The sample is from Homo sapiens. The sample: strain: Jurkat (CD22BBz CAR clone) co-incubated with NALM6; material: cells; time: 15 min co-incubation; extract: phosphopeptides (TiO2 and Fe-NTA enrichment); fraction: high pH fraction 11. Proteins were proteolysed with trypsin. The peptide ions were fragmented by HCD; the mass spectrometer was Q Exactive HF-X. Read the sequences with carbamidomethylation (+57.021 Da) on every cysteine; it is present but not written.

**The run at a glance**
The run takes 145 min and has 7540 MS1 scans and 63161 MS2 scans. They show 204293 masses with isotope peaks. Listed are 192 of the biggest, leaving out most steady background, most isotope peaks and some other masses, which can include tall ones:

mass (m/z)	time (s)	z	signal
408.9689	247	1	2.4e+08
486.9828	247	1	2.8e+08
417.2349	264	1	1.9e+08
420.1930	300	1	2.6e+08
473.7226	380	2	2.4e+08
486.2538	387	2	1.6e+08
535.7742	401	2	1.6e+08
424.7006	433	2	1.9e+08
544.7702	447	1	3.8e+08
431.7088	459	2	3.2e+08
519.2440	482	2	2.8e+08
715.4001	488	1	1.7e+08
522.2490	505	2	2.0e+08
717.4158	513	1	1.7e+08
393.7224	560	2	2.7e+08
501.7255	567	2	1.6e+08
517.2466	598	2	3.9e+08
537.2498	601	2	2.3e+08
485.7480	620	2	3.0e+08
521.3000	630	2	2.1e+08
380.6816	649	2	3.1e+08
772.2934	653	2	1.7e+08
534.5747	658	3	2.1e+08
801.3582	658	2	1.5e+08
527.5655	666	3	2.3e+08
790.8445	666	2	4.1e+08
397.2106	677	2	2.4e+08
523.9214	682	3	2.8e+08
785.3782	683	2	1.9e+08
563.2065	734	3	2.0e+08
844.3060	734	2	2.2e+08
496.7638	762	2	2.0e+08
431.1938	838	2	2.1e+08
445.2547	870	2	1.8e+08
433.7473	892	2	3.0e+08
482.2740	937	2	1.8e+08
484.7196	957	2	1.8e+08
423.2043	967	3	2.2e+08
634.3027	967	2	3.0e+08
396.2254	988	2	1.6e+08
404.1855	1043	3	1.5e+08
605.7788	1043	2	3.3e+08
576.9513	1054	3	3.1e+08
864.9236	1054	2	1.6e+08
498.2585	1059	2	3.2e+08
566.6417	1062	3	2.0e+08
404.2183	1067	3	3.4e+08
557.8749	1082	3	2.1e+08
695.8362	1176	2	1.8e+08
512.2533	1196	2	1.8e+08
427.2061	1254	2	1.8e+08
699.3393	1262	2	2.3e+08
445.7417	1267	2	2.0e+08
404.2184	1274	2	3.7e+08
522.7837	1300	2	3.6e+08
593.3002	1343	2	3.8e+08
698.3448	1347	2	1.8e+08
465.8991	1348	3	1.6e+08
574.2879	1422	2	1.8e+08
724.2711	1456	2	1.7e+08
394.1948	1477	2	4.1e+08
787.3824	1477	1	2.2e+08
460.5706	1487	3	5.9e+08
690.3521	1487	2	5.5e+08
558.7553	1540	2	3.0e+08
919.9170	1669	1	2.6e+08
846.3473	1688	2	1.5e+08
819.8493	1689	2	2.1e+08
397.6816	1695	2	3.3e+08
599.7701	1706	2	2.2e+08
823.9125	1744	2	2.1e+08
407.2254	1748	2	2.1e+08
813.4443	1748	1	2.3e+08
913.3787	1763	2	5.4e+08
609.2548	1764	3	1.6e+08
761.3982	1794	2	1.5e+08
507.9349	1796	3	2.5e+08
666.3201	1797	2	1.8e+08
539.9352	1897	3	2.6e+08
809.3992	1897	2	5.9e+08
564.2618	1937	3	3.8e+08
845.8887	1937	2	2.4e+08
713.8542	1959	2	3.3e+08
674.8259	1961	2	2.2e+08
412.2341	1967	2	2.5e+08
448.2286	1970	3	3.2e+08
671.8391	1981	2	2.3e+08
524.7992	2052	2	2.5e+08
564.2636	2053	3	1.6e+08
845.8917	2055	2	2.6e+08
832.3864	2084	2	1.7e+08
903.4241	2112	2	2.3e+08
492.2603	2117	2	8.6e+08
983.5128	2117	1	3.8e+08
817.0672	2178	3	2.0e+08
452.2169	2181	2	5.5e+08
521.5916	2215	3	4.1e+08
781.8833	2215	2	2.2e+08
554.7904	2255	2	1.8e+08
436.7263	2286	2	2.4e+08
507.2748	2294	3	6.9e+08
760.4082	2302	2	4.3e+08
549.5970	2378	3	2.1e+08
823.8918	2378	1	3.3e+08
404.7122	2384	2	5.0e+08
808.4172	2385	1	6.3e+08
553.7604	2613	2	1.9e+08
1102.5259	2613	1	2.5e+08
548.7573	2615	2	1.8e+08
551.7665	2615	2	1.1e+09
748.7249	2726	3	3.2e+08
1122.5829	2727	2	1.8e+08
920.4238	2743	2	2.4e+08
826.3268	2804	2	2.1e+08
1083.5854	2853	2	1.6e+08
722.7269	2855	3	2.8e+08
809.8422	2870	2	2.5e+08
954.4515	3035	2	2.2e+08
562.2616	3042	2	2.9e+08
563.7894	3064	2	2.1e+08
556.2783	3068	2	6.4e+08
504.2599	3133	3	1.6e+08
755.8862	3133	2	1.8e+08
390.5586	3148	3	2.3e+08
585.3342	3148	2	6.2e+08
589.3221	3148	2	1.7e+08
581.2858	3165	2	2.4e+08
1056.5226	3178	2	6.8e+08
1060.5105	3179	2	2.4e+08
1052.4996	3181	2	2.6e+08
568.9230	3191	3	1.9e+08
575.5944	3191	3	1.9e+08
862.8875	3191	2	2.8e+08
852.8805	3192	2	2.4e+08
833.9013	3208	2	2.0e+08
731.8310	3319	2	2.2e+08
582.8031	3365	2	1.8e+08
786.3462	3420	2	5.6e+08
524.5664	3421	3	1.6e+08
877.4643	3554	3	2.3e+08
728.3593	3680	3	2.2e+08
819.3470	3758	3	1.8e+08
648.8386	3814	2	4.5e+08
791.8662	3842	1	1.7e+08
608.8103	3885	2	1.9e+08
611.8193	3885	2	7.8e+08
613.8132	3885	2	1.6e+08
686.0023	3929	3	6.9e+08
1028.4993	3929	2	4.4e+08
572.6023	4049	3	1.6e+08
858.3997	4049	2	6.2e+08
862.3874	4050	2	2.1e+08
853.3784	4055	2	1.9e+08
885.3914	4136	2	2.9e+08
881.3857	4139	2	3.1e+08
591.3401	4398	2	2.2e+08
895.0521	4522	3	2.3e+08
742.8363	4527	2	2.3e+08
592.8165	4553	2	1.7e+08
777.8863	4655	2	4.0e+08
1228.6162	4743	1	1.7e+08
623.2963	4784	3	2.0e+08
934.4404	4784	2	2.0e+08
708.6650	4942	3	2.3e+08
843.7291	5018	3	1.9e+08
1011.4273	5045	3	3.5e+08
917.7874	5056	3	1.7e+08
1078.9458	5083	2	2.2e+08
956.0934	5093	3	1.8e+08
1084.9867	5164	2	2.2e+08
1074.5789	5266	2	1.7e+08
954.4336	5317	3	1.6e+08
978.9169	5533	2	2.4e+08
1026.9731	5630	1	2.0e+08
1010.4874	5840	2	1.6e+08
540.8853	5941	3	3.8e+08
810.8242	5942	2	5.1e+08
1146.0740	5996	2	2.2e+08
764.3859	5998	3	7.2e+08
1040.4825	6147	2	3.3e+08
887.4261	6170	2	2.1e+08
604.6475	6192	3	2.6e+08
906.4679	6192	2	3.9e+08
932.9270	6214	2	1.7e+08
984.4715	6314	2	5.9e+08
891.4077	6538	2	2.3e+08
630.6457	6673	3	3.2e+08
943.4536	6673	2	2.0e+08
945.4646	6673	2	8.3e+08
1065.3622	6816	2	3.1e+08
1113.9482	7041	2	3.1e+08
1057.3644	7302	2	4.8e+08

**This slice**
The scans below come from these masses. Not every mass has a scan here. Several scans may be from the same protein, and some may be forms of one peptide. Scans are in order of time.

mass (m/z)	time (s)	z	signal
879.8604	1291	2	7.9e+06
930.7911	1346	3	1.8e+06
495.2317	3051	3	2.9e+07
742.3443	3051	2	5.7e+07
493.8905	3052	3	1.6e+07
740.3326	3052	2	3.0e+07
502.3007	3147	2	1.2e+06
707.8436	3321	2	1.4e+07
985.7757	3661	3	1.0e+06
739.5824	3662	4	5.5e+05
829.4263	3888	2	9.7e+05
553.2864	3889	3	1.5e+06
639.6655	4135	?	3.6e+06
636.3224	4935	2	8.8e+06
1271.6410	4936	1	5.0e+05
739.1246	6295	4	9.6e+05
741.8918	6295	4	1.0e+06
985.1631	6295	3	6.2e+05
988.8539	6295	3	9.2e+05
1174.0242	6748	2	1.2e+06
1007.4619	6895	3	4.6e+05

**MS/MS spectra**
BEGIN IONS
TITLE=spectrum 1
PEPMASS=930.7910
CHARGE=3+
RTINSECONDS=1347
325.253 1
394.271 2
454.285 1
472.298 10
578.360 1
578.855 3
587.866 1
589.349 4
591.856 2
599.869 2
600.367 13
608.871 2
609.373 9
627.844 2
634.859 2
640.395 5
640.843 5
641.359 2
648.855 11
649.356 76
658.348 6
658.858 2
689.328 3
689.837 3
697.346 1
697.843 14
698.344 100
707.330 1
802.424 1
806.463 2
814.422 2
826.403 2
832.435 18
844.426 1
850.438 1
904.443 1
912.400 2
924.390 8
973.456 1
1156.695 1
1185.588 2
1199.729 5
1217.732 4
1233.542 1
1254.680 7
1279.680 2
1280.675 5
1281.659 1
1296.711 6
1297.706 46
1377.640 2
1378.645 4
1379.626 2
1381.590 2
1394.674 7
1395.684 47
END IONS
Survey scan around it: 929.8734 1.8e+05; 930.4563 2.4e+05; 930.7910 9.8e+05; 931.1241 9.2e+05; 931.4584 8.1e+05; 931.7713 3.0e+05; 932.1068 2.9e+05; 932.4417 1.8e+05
Match: not identified

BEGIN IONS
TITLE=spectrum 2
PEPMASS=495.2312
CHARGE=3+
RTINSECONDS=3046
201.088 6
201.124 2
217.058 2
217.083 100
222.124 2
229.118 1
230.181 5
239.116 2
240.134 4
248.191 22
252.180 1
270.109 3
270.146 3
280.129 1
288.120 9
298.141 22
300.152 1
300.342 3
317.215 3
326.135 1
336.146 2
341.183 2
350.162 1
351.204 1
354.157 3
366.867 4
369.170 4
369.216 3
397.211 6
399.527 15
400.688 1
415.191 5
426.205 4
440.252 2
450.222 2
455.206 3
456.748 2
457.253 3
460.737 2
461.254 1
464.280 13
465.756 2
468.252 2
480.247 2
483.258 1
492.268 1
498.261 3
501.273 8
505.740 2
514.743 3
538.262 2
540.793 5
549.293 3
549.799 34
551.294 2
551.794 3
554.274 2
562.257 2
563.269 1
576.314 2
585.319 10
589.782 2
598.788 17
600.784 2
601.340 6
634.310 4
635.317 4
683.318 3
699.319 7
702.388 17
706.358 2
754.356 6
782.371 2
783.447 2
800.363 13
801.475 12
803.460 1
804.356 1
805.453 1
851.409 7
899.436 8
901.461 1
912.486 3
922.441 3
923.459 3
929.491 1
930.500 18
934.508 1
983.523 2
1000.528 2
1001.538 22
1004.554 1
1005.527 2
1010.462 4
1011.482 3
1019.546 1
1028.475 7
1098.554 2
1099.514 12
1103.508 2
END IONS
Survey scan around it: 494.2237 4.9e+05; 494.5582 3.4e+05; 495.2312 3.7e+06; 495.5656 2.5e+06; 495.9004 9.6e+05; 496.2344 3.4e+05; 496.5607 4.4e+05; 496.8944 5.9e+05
Match: SEAPAEVTHFS[+79.9663]PK[+4.0251] (0.99)
Peak labels: 248.19 -> y2; 415.19 -> y3; 562.26 -> y4; 699.32 -> y5; 350.16 -> y5++; 800.36 -> y6; 400.69 -> y6++; 899.44 -> y7; 450.22 -> y7++; 1028.48 -> y8; 514.74 -> y8++; 1099.51 -> y9; 598.79 -> y10++; 399.53 -> y10+++; 634.31 -> y11++; 217.08 -> b2; 288.12 -> b3; 230.18 -> y2-H2O; 317.22 -> y3-H3PO4; 464.28 -> y4-H3PO4; 601.34 -> y5-H3PO4; 702.39 -> y6-H3PO4; 930.50 -> y8-H3PO4; 1010.46 -> y8-H2O; 465.76 -> y8-H3PO4++; 505.74 -> y8-H2O++; 1001.54 -> y9-H3PO4; 501.27 -> y9-H3PO4++; 549.80 -> y10-H3PO4++; 589.78 -> y10-H2O++; 585.32 -> y11-H3PO4++; 270.11 -> b3-H2O; 201.09 -> internal EA; 201.12 -> internal VT; 229.12 -> internal EV; 239.12 -> internal TH; 240.13 -> internal APA; 280.13 -> internal EAP-H2O; 298.14 -> internal EAP; 397.21 -> internal PAEV; 498.26 -> internal PAEVT; 635.32 -> internal PAEVTH

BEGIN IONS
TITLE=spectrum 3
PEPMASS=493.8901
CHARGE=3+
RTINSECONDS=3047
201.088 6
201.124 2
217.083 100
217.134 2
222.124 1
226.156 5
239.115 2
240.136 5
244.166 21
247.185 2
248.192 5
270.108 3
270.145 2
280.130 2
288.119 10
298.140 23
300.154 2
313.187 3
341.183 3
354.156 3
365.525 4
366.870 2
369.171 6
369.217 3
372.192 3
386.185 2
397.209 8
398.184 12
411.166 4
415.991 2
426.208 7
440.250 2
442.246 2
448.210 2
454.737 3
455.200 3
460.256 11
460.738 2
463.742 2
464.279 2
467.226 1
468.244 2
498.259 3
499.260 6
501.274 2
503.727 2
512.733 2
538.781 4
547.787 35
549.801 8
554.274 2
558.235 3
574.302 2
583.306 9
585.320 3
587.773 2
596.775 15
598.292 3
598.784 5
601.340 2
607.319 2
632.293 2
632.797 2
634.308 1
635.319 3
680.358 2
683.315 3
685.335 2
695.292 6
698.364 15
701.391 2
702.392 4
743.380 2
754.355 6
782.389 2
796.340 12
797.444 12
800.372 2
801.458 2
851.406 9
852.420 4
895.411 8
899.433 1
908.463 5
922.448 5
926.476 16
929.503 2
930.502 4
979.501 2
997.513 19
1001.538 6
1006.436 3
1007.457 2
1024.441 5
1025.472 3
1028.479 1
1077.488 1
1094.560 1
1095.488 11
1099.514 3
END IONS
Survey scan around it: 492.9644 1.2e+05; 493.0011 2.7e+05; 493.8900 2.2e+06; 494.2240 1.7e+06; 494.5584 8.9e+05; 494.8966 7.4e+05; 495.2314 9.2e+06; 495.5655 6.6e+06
Relative to scan 2, the neutral mass is about 4.02 Da lighter. The peaks in common include that scan's b2 and b3. Shifted by that mass: that scan's y2 to 244.17, y3 to 411.17, y4 to 558.24, y5 to 695.29, y6 to 796.34.
Match: SEAPAEVTHFS[+79.9663]PK (0.99)
Peak labels: 244.17 -> y2; 411.17 -> y3; 558.24 -> y4; 695.29 -> y5; 796.34 -> y6; 895.41 -> y7; 448.21 -> y7++; 512.73 -> y8++; 1095.49 -> y9; 596.78 -> y10++; 398.18 -> y10+++; 632.29 -> y11++; 217.08 -> b2; 288.12 -> b3; 226.16 -> y2-H2O; 313.19 -> y3-H3PO4; 460.26 -> y4-H3PO4; 698.36 -> y6-H3PO4; 926.48 -> y8-H3PO4; 1006.44 -> y8-H2O; 463.74 -> y8-H3PO4++; 503.73 -> y8-H2O++; 997.51 -> y9-H3PO4; 1077.49 -> y9-H2O; 499.26 -> y9-H3PO4++; 1094.56 -> y10-H3PO4; 547.79 -> y10-H3PO4++; 587.77 -> y10-H2O++; 583.31 -> y11-H3PO4++; 270.11 -> b3-H2O; 201.09 -> internal EA; 201.12 -> internal VT; 239.12 -> internal TH; 240.14 -> internal APA; 280.13 -> internal EAP-H2O; 298.14 -> internal EAP; 300.15 -> internal AEV; 386.19 -> internal THF; 397.21 -> internal PAEV; 467.23 -> internal EVTH; 498.26 -> internal PAEVT; 635.32 -> internal PAEVTH; 632.80 -> y11++ isotope

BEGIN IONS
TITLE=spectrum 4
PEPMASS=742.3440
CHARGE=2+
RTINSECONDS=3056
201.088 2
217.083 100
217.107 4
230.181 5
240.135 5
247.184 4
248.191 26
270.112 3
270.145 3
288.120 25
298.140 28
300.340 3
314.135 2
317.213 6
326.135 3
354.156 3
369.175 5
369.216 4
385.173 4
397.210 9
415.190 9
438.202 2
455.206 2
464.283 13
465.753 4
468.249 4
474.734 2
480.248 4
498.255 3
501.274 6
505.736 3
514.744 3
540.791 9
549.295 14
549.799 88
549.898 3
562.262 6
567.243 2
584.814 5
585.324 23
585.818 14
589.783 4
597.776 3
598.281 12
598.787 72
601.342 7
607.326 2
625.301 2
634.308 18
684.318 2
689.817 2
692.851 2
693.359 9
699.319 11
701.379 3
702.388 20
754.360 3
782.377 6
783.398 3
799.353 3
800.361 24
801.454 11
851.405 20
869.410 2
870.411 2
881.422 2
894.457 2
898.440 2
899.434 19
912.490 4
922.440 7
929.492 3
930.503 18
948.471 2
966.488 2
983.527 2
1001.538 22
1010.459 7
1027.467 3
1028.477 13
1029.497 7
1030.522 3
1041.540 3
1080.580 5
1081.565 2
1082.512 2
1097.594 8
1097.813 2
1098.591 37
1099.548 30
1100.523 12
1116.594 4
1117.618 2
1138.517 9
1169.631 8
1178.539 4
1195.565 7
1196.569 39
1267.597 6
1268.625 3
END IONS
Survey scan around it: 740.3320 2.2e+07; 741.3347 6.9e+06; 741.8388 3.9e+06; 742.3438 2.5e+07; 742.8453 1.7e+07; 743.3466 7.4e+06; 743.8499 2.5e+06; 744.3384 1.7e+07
Same neutral mass as scan 2, at another charge and at about the same time. The peaks in common include scan 2's y4, y5, y6, y7, y8, y8++, y10++ and y11++.
Match: SEAPAEVTHFS[+79.9663]PK[+4.0251] (0.99)
Peak labels: 248.19 -> y2; 415.19 -> y3; 562.26 -> y4; 699.32 -> y5; 800.36 -> y6; 899.43 -> y7; 1028.48 -> y8; 514.74 -> y8++; 1196.57 -> y10; 598.79 -> y10++; 1267.60 -> y11; 634.31 -> y11++; 217.08 -> b2; 288.12 -> b3; 385.17 -> b4; 684.32 -> b7; 230.18 -> y2-H2O; 317.21 -> y3-H3PO4; 464.28 -> y4-H3PO4; 601.34 -> y5-H3PO4; 702.39 -> y6-H3PO4; 801.45 -> y7-H3PO4; 881.42 -> y7-H2O; 930.50 -> y8-H3PO4; 1010.46 -> y8-H2O; 465.75 -> y8-H3PO4++; 505.74 -> y8-H2O++; 1001.54 -> y9-H3PO4; 501.27 -> y9-H3PO4++; 1098.59 -> y10-H3PO4; 549.80 -> y10-H3PO4++; 589.78 -> y10-H2O++; 1169.63 -> y11-H3PO4; 585.32 -> y11-H3PO4++; 625.30 -> y11-H2O++; 689.82 -> y12-H2O++; 270.11 -> b3-H2O; 438.20 -> b5-H2O; 567.24 -> b6-H2O; 1138.52 -> b11-H3PO4; 693.36 -> prec-H3PO4++; 201.09 -> internal EA; 240.14 -> internal APA; 298.14 -> internal EAP; 369.18 -> internal EAPA; 397.21 -> internal PAEV; 498.26 -> internal PAEVT

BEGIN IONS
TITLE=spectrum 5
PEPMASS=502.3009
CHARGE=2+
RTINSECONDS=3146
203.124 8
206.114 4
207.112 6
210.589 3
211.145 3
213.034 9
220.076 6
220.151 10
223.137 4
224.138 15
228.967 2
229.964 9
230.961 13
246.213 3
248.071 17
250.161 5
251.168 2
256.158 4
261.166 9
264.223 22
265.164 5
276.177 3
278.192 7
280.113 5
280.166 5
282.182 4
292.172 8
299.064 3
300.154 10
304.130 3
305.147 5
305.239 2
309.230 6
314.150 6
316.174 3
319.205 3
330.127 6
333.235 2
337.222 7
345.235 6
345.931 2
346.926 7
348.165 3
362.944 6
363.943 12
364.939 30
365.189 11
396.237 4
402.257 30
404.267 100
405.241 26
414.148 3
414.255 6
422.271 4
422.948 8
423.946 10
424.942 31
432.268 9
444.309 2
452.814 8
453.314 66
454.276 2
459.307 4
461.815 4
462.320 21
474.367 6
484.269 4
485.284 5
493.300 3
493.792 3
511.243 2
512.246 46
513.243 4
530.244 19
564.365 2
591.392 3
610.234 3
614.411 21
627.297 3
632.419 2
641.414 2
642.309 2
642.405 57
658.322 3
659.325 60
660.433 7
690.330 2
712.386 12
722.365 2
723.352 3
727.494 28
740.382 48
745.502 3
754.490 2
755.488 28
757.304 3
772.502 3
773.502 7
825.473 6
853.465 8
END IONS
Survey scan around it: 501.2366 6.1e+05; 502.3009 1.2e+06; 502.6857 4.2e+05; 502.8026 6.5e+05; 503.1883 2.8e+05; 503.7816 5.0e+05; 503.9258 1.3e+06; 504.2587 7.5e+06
Match: R[+6.0201]SLS[+79.9663]PLIK[+4.0251] (0.70); else R[+6.0201]S[+79.9663]LSPLIK[+4.0251] (0.25)
Peak labels under the best match: 264.22 -> y2; 250.16 -> b2; 530.24 -> b4; 627.30 -> b5; 314.15 -> b5++; 740.38 -> b6; 853.47 -> b7; 246.21 -> y2-H2O; 345.24 -> b3-H2O; 432.27 -> b4-H3PO4; 265.16 -> b5-H3PO4++; 305.15 -> b5-H2O++; 642.41 -> b6-H3PO4; 722.37 -> b6-H2O; 723.35 -> b6-NH3; 755.49 -> b7-H3PO4; 712.39 -> a6; 825.47 -> a7; 453.31 -> prec-H3PO4++; 493.30 -> prec-H2O++; 493.79 -> prec-NH3++

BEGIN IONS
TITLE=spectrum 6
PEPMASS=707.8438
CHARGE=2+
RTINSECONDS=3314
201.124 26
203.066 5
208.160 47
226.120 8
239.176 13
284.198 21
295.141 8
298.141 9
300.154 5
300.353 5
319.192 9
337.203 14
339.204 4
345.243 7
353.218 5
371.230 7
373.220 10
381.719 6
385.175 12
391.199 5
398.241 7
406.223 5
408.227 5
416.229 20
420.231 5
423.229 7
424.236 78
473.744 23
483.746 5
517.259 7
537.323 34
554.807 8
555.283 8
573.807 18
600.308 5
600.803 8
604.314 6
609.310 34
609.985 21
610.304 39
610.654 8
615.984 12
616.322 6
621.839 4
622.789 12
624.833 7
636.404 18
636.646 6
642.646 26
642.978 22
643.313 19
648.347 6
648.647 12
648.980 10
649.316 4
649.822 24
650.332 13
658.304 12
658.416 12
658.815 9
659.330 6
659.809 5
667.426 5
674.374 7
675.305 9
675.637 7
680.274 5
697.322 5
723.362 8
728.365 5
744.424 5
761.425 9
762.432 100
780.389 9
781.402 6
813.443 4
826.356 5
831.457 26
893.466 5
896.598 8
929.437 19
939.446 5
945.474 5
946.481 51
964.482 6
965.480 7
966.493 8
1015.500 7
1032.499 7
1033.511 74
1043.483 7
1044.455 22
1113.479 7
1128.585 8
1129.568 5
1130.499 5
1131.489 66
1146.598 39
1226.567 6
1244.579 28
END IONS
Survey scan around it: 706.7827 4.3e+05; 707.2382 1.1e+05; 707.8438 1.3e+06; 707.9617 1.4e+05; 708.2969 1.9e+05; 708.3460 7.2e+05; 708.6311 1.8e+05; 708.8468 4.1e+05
Match: AVLSDS[+79.9663]PQLSEGK[+4.0251] (0.99)
Peak labels: 208.16 -> y2; 337.20 -> y3; 424.24 -> y4; 537.32 -> y5; 762.43 -> y7; 381.72 -> y7++; 929.44 -> y8; 1044.46 -> y9; 1131.49 -> y10; 1244.58 -> y11; 622.79 -> y11++; 284.20 -> b3; 371.23 -> b4; 319.19 -> y3-H2O; 406.22 -> y4-H2O; 648.35 -> y6-NH3; 744.42 -> y7-H2O; 831.46 -> y8-H3PO4; 416.23 -> y8-H3PO4++; 946.48 -> y9-H3PO4; 473.74 -> y9-H3PO4++; 1033.51 -> y10-H3PO4; 1113.48 -> y10-H2O; 517.26 -> y10-H3PO4++; 1146.60 -> y11-H3PO4; 1226.57 -> y11-H2O; 573.81 -> y11-H3PO4++; 353.22 -> b4-H2O; 555.28 -> b6-H3PO4; 780.39 -> b8-H3PO4; 201.12 -> internal LS; 203.07 -> internal SD; 226.12 -> internal PQ; 339.20 -> internal PQL

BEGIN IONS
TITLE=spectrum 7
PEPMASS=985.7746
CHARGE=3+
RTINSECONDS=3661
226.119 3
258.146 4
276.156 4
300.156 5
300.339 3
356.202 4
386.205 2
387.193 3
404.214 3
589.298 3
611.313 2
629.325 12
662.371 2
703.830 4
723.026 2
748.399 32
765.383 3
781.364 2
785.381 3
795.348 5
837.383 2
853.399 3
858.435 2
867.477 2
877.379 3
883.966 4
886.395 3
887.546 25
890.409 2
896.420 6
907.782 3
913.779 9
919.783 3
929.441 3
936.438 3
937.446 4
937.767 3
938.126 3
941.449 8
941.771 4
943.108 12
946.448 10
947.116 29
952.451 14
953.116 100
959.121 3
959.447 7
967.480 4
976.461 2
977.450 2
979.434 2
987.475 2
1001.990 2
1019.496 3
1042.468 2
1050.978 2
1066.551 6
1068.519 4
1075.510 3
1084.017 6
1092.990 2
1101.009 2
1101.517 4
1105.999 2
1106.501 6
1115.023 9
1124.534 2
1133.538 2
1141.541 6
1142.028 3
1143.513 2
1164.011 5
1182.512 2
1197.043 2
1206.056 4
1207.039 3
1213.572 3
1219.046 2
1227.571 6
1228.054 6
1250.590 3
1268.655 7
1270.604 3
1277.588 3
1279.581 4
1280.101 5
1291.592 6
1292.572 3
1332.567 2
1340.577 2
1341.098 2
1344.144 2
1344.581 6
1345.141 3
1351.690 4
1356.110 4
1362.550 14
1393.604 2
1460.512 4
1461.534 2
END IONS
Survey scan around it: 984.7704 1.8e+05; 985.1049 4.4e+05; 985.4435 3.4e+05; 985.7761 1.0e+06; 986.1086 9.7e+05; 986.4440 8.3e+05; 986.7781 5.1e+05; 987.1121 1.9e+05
Match: GIEFEDES[+79.9663]SDRDARPALETQPQQEK (0.55); else GIEFEDESS[+79.9663]DRDARPALETQPQQEK (0.45)
Peak labels under the best match: 276.16 -> y2; 404.21 -> y3; 629.33 -> y5; 858.44 -> y7; 987.48 -> y8; 1268.66 -> y11; 748.40 -> y13++; 883.97 -> y15++; 300.16 -> b3; 1460.51 -> b12; 1164.01 -> b20++; 1340.58 -> b23++; 258.15 -> y2-H2O; 386.21 -> y3-H2O; 387.19 -> y3-NH3; 611.31 -> y5-H2O; 1019.50 -> y18-H3PO4++; 1084.02 -> y19-H3PO4++; 1141.54 -> y20-H3PO4++; 1206.06 -> y21-H3PO4++; 1279.58 -> y22-H3PO4++; 1362.55 -> b12-H3PO4; 795.35 -> b14-H3PO4++; 1050.98 -> b19-H3PO4++; 1115.02 -> b20-H3PO4++; 1227.57 -> b22-H3PO4++; 1291.59 -> b23-H3PO4++; 1356.11 -> b24-H3PO4++; 953.12 -> prec-H3PO4+++; 226.12 -> internal QP

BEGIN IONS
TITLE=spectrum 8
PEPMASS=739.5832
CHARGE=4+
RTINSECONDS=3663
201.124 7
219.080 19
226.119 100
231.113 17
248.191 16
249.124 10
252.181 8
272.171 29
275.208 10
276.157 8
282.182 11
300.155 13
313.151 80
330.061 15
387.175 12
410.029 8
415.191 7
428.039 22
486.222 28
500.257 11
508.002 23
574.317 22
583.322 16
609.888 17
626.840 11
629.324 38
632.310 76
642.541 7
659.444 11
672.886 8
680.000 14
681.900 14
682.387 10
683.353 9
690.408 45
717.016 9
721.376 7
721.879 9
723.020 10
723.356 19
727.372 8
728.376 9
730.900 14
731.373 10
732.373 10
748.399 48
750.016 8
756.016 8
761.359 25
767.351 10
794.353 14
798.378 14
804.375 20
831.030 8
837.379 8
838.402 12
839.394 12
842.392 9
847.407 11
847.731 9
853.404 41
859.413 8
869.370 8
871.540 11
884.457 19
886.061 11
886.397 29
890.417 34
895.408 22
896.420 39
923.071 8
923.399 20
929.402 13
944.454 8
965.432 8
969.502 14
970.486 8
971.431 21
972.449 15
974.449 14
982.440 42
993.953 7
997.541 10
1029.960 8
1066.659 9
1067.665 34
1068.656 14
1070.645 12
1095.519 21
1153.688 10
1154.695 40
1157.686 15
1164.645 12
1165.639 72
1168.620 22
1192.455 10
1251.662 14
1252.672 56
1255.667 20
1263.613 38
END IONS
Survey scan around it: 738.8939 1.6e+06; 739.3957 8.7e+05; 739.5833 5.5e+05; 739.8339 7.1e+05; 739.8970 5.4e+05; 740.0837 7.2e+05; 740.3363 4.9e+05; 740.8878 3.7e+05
Match: GIEFEDES[+79.9663]SDRDARPALETQPQQEK (0.40); else GIEFEDESS[+79.9663]DRDARPALETQPQQEK (0.20)
Peak labels under the best match: 276.16 -> y2; 629.32 -> y5; 748.40 -> y13++; 886.06 -> y22+++; 300.16 -> b3; 886.40 -> y22+++ isotope

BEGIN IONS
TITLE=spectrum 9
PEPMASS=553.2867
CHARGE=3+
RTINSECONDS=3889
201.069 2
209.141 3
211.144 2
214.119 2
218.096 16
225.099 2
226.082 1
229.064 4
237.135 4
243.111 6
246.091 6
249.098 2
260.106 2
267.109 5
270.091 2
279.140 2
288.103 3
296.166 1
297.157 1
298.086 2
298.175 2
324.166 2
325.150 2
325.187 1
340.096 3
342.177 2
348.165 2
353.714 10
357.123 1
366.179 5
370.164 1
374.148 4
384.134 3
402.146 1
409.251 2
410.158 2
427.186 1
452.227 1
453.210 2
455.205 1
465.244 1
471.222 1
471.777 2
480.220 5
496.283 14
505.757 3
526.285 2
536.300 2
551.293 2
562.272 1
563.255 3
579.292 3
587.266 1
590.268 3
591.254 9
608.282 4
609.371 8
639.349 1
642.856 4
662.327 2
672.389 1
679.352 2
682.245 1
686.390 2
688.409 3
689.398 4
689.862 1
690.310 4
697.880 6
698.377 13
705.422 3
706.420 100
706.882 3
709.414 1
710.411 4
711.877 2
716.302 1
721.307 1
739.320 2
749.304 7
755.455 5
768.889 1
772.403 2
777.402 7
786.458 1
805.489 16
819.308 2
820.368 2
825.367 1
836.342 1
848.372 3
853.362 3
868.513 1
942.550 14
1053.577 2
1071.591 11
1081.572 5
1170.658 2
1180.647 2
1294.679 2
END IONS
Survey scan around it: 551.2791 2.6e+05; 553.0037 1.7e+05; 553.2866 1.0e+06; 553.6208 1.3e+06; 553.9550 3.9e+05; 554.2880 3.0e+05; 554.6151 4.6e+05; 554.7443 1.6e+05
Match: NMQNVEHVPLSLDR[+6.0201] (0.99)
Peak labels: 296.17 -> y2; 409.25 -> y3; 496.28 -> y4; 609.37 -> y5; 706.42 -> y6; 353.71 -> y6++; 805.49 -> y7; 942.55 -> y8; 471.78 -> y8++; 1071.59 -> y9; 536.30 -> y9++; 1170.66 -> y10; 642.86 -> y11++; 706.88 -> y12++; 772.40 -> y13++; 246.09 -> b2; 374.15 -> b3; 587.27 -> b5; 716.30 -> b6; 853.36 -> b7; 427.19 -> b7++; 279.14 -> y2-NH3; 688.41 -> y6-H2O; 689.40 -> y6-NH3; 1053.58 -> y9-H2O; 697.88 -> y12-H2O++; 698.38 -> y12-NH3++; 229.06 -> b2-NH3; 357.12 -> b3-NH3; 836.34 -> b7-NH3; 218.10 -> a2; 825.37 -> a7; 209.14 -> internal HV-CO; 211.14 -> internal PL; 214.12 -> internal NV; 237.14 -> internal HV; 243.11 -> internal QN; 249.10 -> internal EH-H2O; 260.11 -> internal MQ; 267.11 -> internal EH; 298.18 -> internal PLS; 342.18 -> internal QNV; 348.17 -> internal VEH-H2O; 366.18 -> internal VEH; 465.24 -> internal VEHV; 471.22 -> internal QNVE; 480.22 -> internal NVEH; 526.29 -> internal PLSLD

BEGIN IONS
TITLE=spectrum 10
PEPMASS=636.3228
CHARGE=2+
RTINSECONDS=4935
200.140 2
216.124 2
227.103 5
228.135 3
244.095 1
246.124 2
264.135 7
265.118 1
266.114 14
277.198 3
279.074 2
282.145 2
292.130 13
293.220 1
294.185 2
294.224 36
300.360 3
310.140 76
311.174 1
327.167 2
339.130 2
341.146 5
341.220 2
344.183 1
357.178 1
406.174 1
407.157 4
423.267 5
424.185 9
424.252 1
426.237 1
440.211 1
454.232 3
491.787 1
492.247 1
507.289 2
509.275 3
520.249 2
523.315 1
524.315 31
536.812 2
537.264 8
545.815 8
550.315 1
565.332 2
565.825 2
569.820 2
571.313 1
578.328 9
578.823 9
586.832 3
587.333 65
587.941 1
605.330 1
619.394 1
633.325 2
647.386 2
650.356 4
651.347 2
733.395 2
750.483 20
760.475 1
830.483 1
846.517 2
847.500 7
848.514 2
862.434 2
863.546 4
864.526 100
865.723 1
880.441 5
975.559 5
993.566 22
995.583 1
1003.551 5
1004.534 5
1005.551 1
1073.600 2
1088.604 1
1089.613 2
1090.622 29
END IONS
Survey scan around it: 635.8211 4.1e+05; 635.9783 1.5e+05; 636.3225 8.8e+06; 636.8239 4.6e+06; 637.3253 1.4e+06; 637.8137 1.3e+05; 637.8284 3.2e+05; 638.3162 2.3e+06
Match: T[+79.9663]PENLITEIR[+6.0201] (0.99)
Peak labels: 294.22 -> y2; 423.27 -> y3; 524.32 -> y4; 750.48 -> y6; 864.53 -> y7; 993.57 -> y8; 1090.62 -> y9; 545.82 -> y9++; 279.07 -> b2; 277.20 -> y2-NH3; 507.29 -> y4-NH3; 619.39 -> y5-H2O; 846.52 -> y7-H2O; 847.50 -> y7-NH3; 424.25 -> y7-NH3++; 975.56 -> y8-H2O; 1073.60 -> y9-NH3; 536.81 -> y9-H2O++; 310.14 -> b3-H3PO4; 424.19 -> b4-H3PO4; 537.26 -> b5-H3PO4; 650.36 -> b6-H3PO4; 880.44 -> b8-H3PO4; 587.33 -> prec-H3PO4++; 200.14 -> internal NL-CO; 227.10 -> internal PE; 228.14 -> internal NL; 244.10 -> internal EN; 341.15 -> internal PEN; 341.22 -> internal NLI; 344.18 -> internal ITE; 357.18 -> internal ENL; 454.23 -> internal PENL

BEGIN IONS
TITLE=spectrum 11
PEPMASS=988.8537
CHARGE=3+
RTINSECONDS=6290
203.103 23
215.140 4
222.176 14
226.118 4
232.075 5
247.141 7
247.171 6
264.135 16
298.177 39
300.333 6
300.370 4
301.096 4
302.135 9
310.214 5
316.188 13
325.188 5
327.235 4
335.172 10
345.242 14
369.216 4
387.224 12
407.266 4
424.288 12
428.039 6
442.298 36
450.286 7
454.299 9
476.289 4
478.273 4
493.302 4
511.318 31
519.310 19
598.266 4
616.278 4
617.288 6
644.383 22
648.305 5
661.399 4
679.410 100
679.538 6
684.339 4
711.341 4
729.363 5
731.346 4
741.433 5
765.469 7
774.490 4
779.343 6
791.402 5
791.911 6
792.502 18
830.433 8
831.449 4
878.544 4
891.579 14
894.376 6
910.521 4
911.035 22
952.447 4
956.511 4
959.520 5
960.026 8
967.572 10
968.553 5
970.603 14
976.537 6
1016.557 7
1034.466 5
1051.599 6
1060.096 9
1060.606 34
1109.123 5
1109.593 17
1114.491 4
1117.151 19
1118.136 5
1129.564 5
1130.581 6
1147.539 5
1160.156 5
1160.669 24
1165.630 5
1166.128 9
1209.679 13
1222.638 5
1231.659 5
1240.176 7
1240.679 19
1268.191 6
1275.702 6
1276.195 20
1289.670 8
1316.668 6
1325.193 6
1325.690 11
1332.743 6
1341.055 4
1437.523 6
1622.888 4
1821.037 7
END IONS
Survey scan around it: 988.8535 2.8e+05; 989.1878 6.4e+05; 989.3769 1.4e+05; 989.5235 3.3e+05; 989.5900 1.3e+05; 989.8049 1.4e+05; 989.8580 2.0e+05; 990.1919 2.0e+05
Match: TTIACSLGELPNLK[+4.0251]EEDILNK[+4.0251]S[+79.9663]LDAK[+4.0251] (0.99)
Peak labels: 222.18 -> y2; 450.29 -> y4; 617.29 -> y5; 976.54 -> y8; 960.03 -> y16++; 1016.56 -> y17++; 1109.59 -> y19++; 1166.13 -> y20++; 1289.67 -> y22++; 1325.19 -> y23++; 203.10 -> b2; 316.19 -> b3; 387.22 -> b4; 519.31 -> y5-H3PO4; 765.47 -> y7-H3PO4; 878.54 -> y8-H3PO4; 959.52 -> y8-NH3; 1316.67 -> y11-NH3; 1821.04 -> y16-H3PO4; 911.04 -> y16-H3PO4++; 967.57 -> y17-H3PO4++; 1060.61 -> y19-H3PO4++; 1117.15 -> y20-H3PO4++; 1160.67 -> y21-H3PO4++; 1240.68 -> y22-H3PO4++; 1276.20 -> y23-H3PO4++; 1332.74 -> y24-H3PO4++; 298.18 -> b3-H2O; 369.22 -> b4-H2O; 616.28 -> b6-H2O; 729.36 -> b7-H2O; 1165.63 -> b21-H2O++; 215.14 -> internal TI; 232.08 -> internal AC; 247.17 -> internal NK[+4.0251]; 325.19 -> internal LPN; 1325.69 -> y23++ isotope

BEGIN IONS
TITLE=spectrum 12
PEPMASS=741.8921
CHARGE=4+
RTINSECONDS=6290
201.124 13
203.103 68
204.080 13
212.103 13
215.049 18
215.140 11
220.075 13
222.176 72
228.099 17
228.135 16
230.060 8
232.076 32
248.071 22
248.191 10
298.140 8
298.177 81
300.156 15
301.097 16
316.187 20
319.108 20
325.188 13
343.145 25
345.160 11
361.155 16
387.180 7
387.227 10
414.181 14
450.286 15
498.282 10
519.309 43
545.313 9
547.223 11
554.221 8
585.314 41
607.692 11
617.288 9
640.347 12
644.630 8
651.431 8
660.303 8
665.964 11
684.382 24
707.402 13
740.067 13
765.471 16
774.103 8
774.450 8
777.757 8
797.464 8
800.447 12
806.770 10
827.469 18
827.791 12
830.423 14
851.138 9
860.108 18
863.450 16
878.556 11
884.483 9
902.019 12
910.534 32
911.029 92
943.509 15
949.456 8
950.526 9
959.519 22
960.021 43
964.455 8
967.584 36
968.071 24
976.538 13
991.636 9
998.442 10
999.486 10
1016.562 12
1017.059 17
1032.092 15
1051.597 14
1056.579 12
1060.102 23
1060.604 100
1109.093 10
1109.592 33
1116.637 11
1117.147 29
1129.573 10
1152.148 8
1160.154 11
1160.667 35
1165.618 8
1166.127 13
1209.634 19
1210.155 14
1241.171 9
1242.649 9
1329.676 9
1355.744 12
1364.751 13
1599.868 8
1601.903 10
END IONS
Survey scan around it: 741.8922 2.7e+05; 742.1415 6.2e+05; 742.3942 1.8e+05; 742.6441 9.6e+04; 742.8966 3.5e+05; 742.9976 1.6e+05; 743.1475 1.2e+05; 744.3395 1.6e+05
Same neutral mass as scan 11, in a different charge state and at about the same time. Shared peaks include that scan's y2, y4, y5, y8, y16++, y17++, y19++ and y20++.
Match: TTIACSLGELPNLK[+4.0251]EEDILNK[+4.0251]S[+79.9663]LDAK[+4.0251] (0.99)
Peak labels: 222.18 -> y2; 450.29 -> y4; 617.29 -> y5; 863.45 -> y7; 976.54 -> y8; 545.31 -> y9++; 960.02 -> y16++; 640.35 -> y16+++; 1016.56 -> y17++; 1109.59 -> y19++; 740.07 -> y19+++; 1166.13 -> y20++; 777.76 -> y20+++; 1209.63 -> y21++; 806.77 -> y21+++; 860.11 -> y22+++; 203.10 -> b2; 316.19 -> b3; 387.23 -> b4; 519.31 -> y5-H3PO4; 651.43 -> y6-H3PO4; 765.47 -> y7-H3PO4; 878.56 -> y8-H3PO4; 959.52 -> y8-NH3; 991.64 -> y9-H3PO4; 1364.75 -> y12-H3PO4; 911.03 -> y16-H3PO4++; 967.58 -> y17-H3PO4++; 1032.09 -> y18-H3PO4++; 1060.60 -> y19-H3PO4++; 1117.15 -> y20-H3PO4++; 1160.67 -> y21-H3PO4++; 298.18 -> b3-H2O; 1165.62 -> b21-H2O++; 201.12 -> internal SL; 204.08 -> internal AC-CO; 212.10 -> internal PN; 215.14 -> internal TI; 220.08 -> internal CS-CO; 228.14 -> internal NL; 230.06 -> internal CS-H2O; 232.08 -> internal AC; 248.07 -> internal CS; 300.16 -> internal LGE; 301.10 -> internal ACS-H2O; 319.11 -> internal ACS; 325.19 -> internal LPN; 343.15 -> internal CSL-H2O; 345.16 -> internal IAC; 361.16 -> internal CSL; 1017.06 -> y17++ isotope

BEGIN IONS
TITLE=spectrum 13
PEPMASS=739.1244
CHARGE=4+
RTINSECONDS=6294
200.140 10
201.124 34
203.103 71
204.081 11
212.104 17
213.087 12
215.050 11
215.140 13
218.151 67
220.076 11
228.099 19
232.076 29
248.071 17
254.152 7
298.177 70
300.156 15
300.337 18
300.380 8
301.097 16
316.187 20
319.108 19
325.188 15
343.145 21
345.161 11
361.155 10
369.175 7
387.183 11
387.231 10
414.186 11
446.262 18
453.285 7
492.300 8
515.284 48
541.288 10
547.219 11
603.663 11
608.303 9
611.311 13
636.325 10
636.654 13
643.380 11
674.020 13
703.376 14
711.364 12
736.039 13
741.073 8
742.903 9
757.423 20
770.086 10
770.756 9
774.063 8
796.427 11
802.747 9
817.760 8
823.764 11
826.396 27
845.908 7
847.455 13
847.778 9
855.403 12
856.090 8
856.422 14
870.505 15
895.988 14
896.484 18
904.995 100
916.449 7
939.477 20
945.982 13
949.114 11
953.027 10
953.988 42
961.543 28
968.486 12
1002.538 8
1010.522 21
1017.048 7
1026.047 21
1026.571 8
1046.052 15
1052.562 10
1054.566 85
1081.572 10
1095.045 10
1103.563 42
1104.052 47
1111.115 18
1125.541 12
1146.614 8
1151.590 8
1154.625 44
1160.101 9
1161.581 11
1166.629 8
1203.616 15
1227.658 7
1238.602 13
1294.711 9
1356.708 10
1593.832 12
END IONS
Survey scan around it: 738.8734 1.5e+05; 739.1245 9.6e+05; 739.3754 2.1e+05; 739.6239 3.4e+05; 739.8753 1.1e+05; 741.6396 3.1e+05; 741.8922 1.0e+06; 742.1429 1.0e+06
Match: TTIACSLGELPNLKEEDILNKS[+79.9663]LDAK as its M+1 isotope (0.99)
Peak labels: 218.15 -> y2; 446.26 -> y4; 855.40 -> y7; 968.49 -> y8; 1081.57 -> y9; 541.29 -> y9++; 953.99 -> y16++; 636.33 -> y16+++; 1010.52 -> y17++; 674.02 -> y17+++; 1103.56 -> y19++; 736.04 -> y19+++; 1160.10 -> y20++; 1203.62 -> y21++; 802.75 -> y21+++; 856.09 -> y22+++; 203.10 -> b2; 316.19 -> b3; 200.14 -> y2-H2O; 201.12 -> y2-NH3; 515.28 -> y5-H3PO4; 643.38 -> y6-H3PO4; 757.42 -> y7-H3PO4; 870.51 -> y8-H3PO4; 492.30 -> y9-H3PO4++; 1227.66 -> y11-H3PO4; 1356.71 -> y12-H3PO4; 742.90 -> y13-H3PO4++; 905.00 -> y16-H3PO4++; 961.54 -> y17-H3PO4++; 1054.57 -> y19-H3PO4++; 1095.05 -> y19-NH3++; 1111.12 -> y20-H3PO4++; 1151.59 -> y20-NH3++; 1154.63 -> y21-H3PO4++; 298.18 -> b3-H2O; 204.08 -> internal AC-CO; 212.10 -> internal PN; 215.14 -> internal TI; 220.08 -> internal CS-CO; 232.08 -> internal AC; 248.07 -> internal CS; 300.16 -> internal LGE; 301.10 -> internal ACS-H2O; 319.11 -> internal ACS; 325.19 -> internal LPN; 343.15 -> internal CSL-H2O; 345.16 -> internal IAC; 361.16 -> internal CSL; 453.29 -> internal PNLK; 636.65 -> y16+++ isotope; 856.42 -> y22+++ isotope

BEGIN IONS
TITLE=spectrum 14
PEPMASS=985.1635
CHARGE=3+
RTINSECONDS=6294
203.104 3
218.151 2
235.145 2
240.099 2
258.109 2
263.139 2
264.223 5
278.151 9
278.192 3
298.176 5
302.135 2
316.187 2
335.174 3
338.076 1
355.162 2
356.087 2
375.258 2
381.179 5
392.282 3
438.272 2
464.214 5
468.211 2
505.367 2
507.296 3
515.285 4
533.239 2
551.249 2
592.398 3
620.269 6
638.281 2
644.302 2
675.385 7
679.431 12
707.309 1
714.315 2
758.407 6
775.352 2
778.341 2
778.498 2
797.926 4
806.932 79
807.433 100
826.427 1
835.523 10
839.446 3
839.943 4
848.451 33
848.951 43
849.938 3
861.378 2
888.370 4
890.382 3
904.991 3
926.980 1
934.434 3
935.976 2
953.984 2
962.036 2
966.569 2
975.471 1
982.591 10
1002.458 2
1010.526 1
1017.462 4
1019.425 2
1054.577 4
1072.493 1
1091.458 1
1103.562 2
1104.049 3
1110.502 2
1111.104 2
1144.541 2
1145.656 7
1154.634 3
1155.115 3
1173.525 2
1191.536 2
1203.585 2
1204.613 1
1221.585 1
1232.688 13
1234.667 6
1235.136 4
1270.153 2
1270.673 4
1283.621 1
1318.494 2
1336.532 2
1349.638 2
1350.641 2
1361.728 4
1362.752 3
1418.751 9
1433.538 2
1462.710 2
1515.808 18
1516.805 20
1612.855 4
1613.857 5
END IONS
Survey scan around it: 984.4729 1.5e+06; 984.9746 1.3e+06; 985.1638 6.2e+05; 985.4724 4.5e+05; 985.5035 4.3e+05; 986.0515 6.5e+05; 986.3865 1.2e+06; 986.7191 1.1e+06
Match: TTIACSLGELPNLKEEDILNKS[+79.9663]LDAK as its M+1 isotope (0.90)
Peak labels: 218.15 -> y2; 953.98 -> y16++; 1010.53 -> y17++; 1103.56 -> y19++; 1283.62 -> y22++; 203.10 -> b2; 316.19 -> b3; 515.29 -> y5-H3PO4; 904.99 -> y16-H3PO4++; 1054.58 -> y19-H3PO4++; 1111.10 -> y20-H3PO4++; 1154.63 -> y21-H3PO4++; 1270.15 -> y23-H3PO4++; 298.18 -> b3-H2O

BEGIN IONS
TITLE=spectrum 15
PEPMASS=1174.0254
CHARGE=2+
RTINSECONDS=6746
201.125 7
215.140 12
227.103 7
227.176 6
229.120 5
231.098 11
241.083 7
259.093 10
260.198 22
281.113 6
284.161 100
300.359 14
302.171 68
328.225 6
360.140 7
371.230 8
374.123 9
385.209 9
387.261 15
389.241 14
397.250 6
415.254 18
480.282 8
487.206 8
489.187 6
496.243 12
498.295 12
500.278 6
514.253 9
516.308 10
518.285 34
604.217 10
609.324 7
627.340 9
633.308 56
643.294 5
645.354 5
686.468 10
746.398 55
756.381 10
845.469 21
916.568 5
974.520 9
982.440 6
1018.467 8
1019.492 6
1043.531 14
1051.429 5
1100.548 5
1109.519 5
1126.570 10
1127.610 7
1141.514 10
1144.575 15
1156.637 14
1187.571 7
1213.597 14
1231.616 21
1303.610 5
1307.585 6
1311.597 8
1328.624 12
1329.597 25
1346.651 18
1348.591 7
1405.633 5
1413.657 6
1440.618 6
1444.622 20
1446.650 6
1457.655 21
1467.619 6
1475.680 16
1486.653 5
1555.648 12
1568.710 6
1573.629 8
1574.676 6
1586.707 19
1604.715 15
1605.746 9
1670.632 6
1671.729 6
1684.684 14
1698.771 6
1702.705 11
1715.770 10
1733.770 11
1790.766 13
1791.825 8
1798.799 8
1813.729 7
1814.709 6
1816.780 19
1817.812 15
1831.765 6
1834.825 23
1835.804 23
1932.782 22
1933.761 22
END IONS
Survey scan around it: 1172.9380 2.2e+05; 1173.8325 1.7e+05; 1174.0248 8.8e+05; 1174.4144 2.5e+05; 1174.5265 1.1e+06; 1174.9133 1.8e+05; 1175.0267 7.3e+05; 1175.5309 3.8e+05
Match: TSLITEEEDSTS[+79.9663]EVLDEELK (0.98)
Peak labels: 260.20 -> y2; 389.24 -> y3; 518.29 -> y4; 633.31 -> y5; 746.40 -> y6; 845.47 -> y7; 974.52 -> y8; 1141.51 -> y9; 1329.60 -> y11; 1444.62 -> y12; 1702.71 -> y14; 1831.77 -> y15; 1932.78 -> y16; 302.17 -> b3; 415.25 -> b4; 516.31 -> b5; 645.35 -> b6; 1018.47 -> b9; 371.23 -> y3-H2O; 500.28 -> y4-H2O; 1043.53 -> y9-H3PO4; 1144.58 -> y10-H3PO4; 1231.62 -> y11-H3PO4; 1311.60 -> y11-H2O; 1346.65 -> y12-H3PO4; 1475.68 -> y13-H3PO4; 1555.65 -> y13-H2O; 1604.72 -> y14-H3PO4; 1684.68 -> y14-H2O; 1733.77 -> y15-H3PO4; 1813.73 -> y15-H2O; 1814.71 -> y15-NH3; 1834.83 -> y16-H3PO4; 284.16 -> b3-H2O; 397.25 -> b4-H2O; 498.30 -> b5-H2O; 627.34 -> b6-H2O; 756.38 -> b7-H2O; 387.26 -> a4; 201.13 -> internal SL; 215.14 -> internal IT; 227.18 -> internal LI; 229.12 -> internal EV; 231.10 -> internal TE; 241.08 -> internal EE-H2O; 259.09 -> internal EE; 328.23 -> internal LIT; 360.14 -> internal TEE; 374.12 -> internal EED; 487.21 -> internal LDEE; 489.19 -> internal TEEE

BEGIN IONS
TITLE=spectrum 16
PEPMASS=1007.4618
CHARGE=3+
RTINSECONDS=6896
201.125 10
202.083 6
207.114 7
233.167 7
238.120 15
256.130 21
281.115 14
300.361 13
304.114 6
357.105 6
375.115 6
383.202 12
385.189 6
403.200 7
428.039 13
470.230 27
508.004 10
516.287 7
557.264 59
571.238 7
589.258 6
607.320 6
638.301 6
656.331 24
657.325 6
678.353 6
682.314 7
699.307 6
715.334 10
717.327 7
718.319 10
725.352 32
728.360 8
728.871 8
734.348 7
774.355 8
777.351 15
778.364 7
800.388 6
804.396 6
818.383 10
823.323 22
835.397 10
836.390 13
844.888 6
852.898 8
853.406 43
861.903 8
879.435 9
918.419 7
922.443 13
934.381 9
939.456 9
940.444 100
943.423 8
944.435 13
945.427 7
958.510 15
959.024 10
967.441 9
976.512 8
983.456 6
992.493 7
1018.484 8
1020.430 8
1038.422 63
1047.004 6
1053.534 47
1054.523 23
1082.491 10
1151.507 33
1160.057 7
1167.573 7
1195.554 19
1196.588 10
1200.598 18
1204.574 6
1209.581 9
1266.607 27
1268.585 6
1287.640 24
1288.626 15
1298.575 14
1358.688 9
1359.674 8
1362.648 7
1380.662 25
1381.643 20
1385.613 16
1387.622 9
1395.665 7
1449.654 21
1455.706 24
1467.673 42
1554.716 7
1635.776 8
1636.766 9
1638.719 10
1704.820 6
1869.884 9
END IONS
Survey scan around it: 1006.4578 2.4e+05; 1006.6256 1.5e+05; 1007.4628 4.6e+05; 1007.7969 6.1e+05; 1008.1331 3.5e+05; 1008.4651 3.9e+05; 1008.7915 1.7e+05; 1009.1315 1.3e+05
Match: GDSDTLGALHDLANSPASFLSQS[+79.9663]VSSSDR[+6.0201] (0.99)
Peak labels: 383.20 -> y3; 470.23 -> y4; 557.26 -> y5; 656.33 -> y6; 823.32 -> y7; 1038.42 -> y9; 1151.51 -> y10; 1298.58 -> y11; 1385.61 -> y12; 777.35 -> y14++; 375.12 -> b4; 589.26 -> b6; 967.44 -> b10; 1082.49 -> b11; 1195.55 -> b12; 1266.61 -> b13; 1380.66 -> b14; 1467.67 -> b15; 734.35 -> b15++; 1635.78 -> b17; 818.38 -> b17++; 861.90 -> b18++; 1869.88 -> b19; 725.35 -> y7-H3PO4; 853.41 -> y8-H3PO4; 940.44 -> y9-H3PO4; 1053.53 -> y10-H3PO4; 1200.60 -> y11-H3PO4; 1287.64 -> y12-H3PO4; 1358.69 -> y13-H3PO4; 1455.71 -> y14-H3PO4; 728.36 -> y14-H3PO4++; 1047.00 -> y20-H3PO4++; 1167.57 -> y23-H3PO4++; 357.11 -> b4-H2O; 571.24 -> b6-H2O; 699.31 -> b8-H2O; 1362.65 -> b14-H2O; 682.31 -> b14-NH3++; 1449.65 -> b15-H2O; 774.36 -> b16-NH3++; 852.90 -> b18-H2O++; 983.46 -> b20-NH3++; 939.46 -> a10; 201.13 -> internal LS; 202.08 -> internal NS; 238.12 -> internal SPA-H2O; 256.13 -> internal SPA; 304.11 -> internal SDT; 403.20 -> internal PASF; 1636.77 -> b17 isotope

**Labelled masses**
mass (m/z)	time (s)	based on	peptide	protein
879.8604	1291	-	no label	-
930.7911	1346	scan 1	no label	-
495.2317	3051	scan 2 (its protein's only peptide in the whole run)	SEAPAEVTHFS[+79.9663]PK[+4.0251]	TTC33 (rests on one peptide)
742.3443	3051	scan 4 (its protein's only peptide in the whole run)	SEAPAEVTHFS[+79.9663]PK[+4.0251]	TTC33 (rests on one peptide)
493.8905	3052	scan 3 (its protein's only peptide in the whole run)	SEAPAEVTHFS[+79.9663]PK	TTC33 (rests on one peptide)
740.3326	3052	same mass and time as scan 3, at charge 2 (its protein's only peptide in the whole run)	SEAPAEVTHFS[+79.9663]PK	TTC33 (rests on one peptide)
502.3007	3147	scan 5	R[+6.0201]SLS[+79.9663]PLIK[+4.0251] (site uncertain)	HAUS6
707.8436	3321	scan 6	AVLSDS[+79.9663]PQLSEGK[+4.0251]	HAUS6
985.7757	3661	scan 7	GIEFEDES[+79.9663]SDRDARPALETQPQQEK (site uncertain)	FAM169A
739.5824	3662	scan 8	GIEFEDES[+79.9663]SDRDARPALETQPQQEK (only a guess)	FAM169A, if the peptide is right
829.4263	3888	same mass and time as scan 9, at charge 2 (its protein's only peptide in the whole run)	NMQNVEHVPLSLDR[+6.0201]	PSMB1 (rests on one peptide)
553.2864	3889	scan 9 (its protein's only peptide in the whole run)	NMQNVEHVPLSLDR[+6.0201]	PSMB1 (rests on one peptide)
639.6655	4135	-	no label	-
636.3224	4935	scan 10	T[+79.9663]PENLITEIR[+6.0201]	HAUS6
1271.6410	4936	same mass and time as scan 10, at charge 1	T[+79.9663]PENLITEIR[+6.0201]	HAUS6
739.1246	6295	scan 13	TTIACSLGELPNLKEEDILNKS[+79.9663]LDAK as its M+1 isotope	HAUS6
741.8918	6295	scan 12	TTIACSLGELPNLK[+4.0251]EEDILNK[+4.0251]S[+79.9663]LDAK[+4.0251]	HAUS6
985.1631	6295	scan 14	TTIACSLGELPNLKEEDILNKS[+79.9663]LDAK as its M+1 isotope	HAUS6
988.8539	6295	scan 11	TTIACSLGELPNLK[+4.0251]EEDILNK[+4.0251]S[+79.9663]LDAK[+4.0251]	HAUS6
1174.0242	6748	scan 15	TSLITEEEDSTS[+79.9663]EVLDEELK	FAM169A
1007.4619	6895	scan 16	GDSDTLGALHDLANSPASFLSQS[+79.9663]VSSSDR[+6.0201]	HAUS6

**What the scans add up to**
- Scans 5, 6, 10, 11, 12, 13, 14 and 16: 5 peptides of HAUS augmin-like complex subunit 6 (HAUS6, Q7Z4H7). These scans cover residues 445-473, 547-559, 584-593, 905-912 and 922-947 of its 955 residues.
- Scans 7 and 15: 2 peptides of Soluble lamin-associated protein of 75 kDa (FAM169A, Q9Y6X4). These scans cover residues 391-415 and 438-457 of its 670 residues. Scan 8 may belong here too.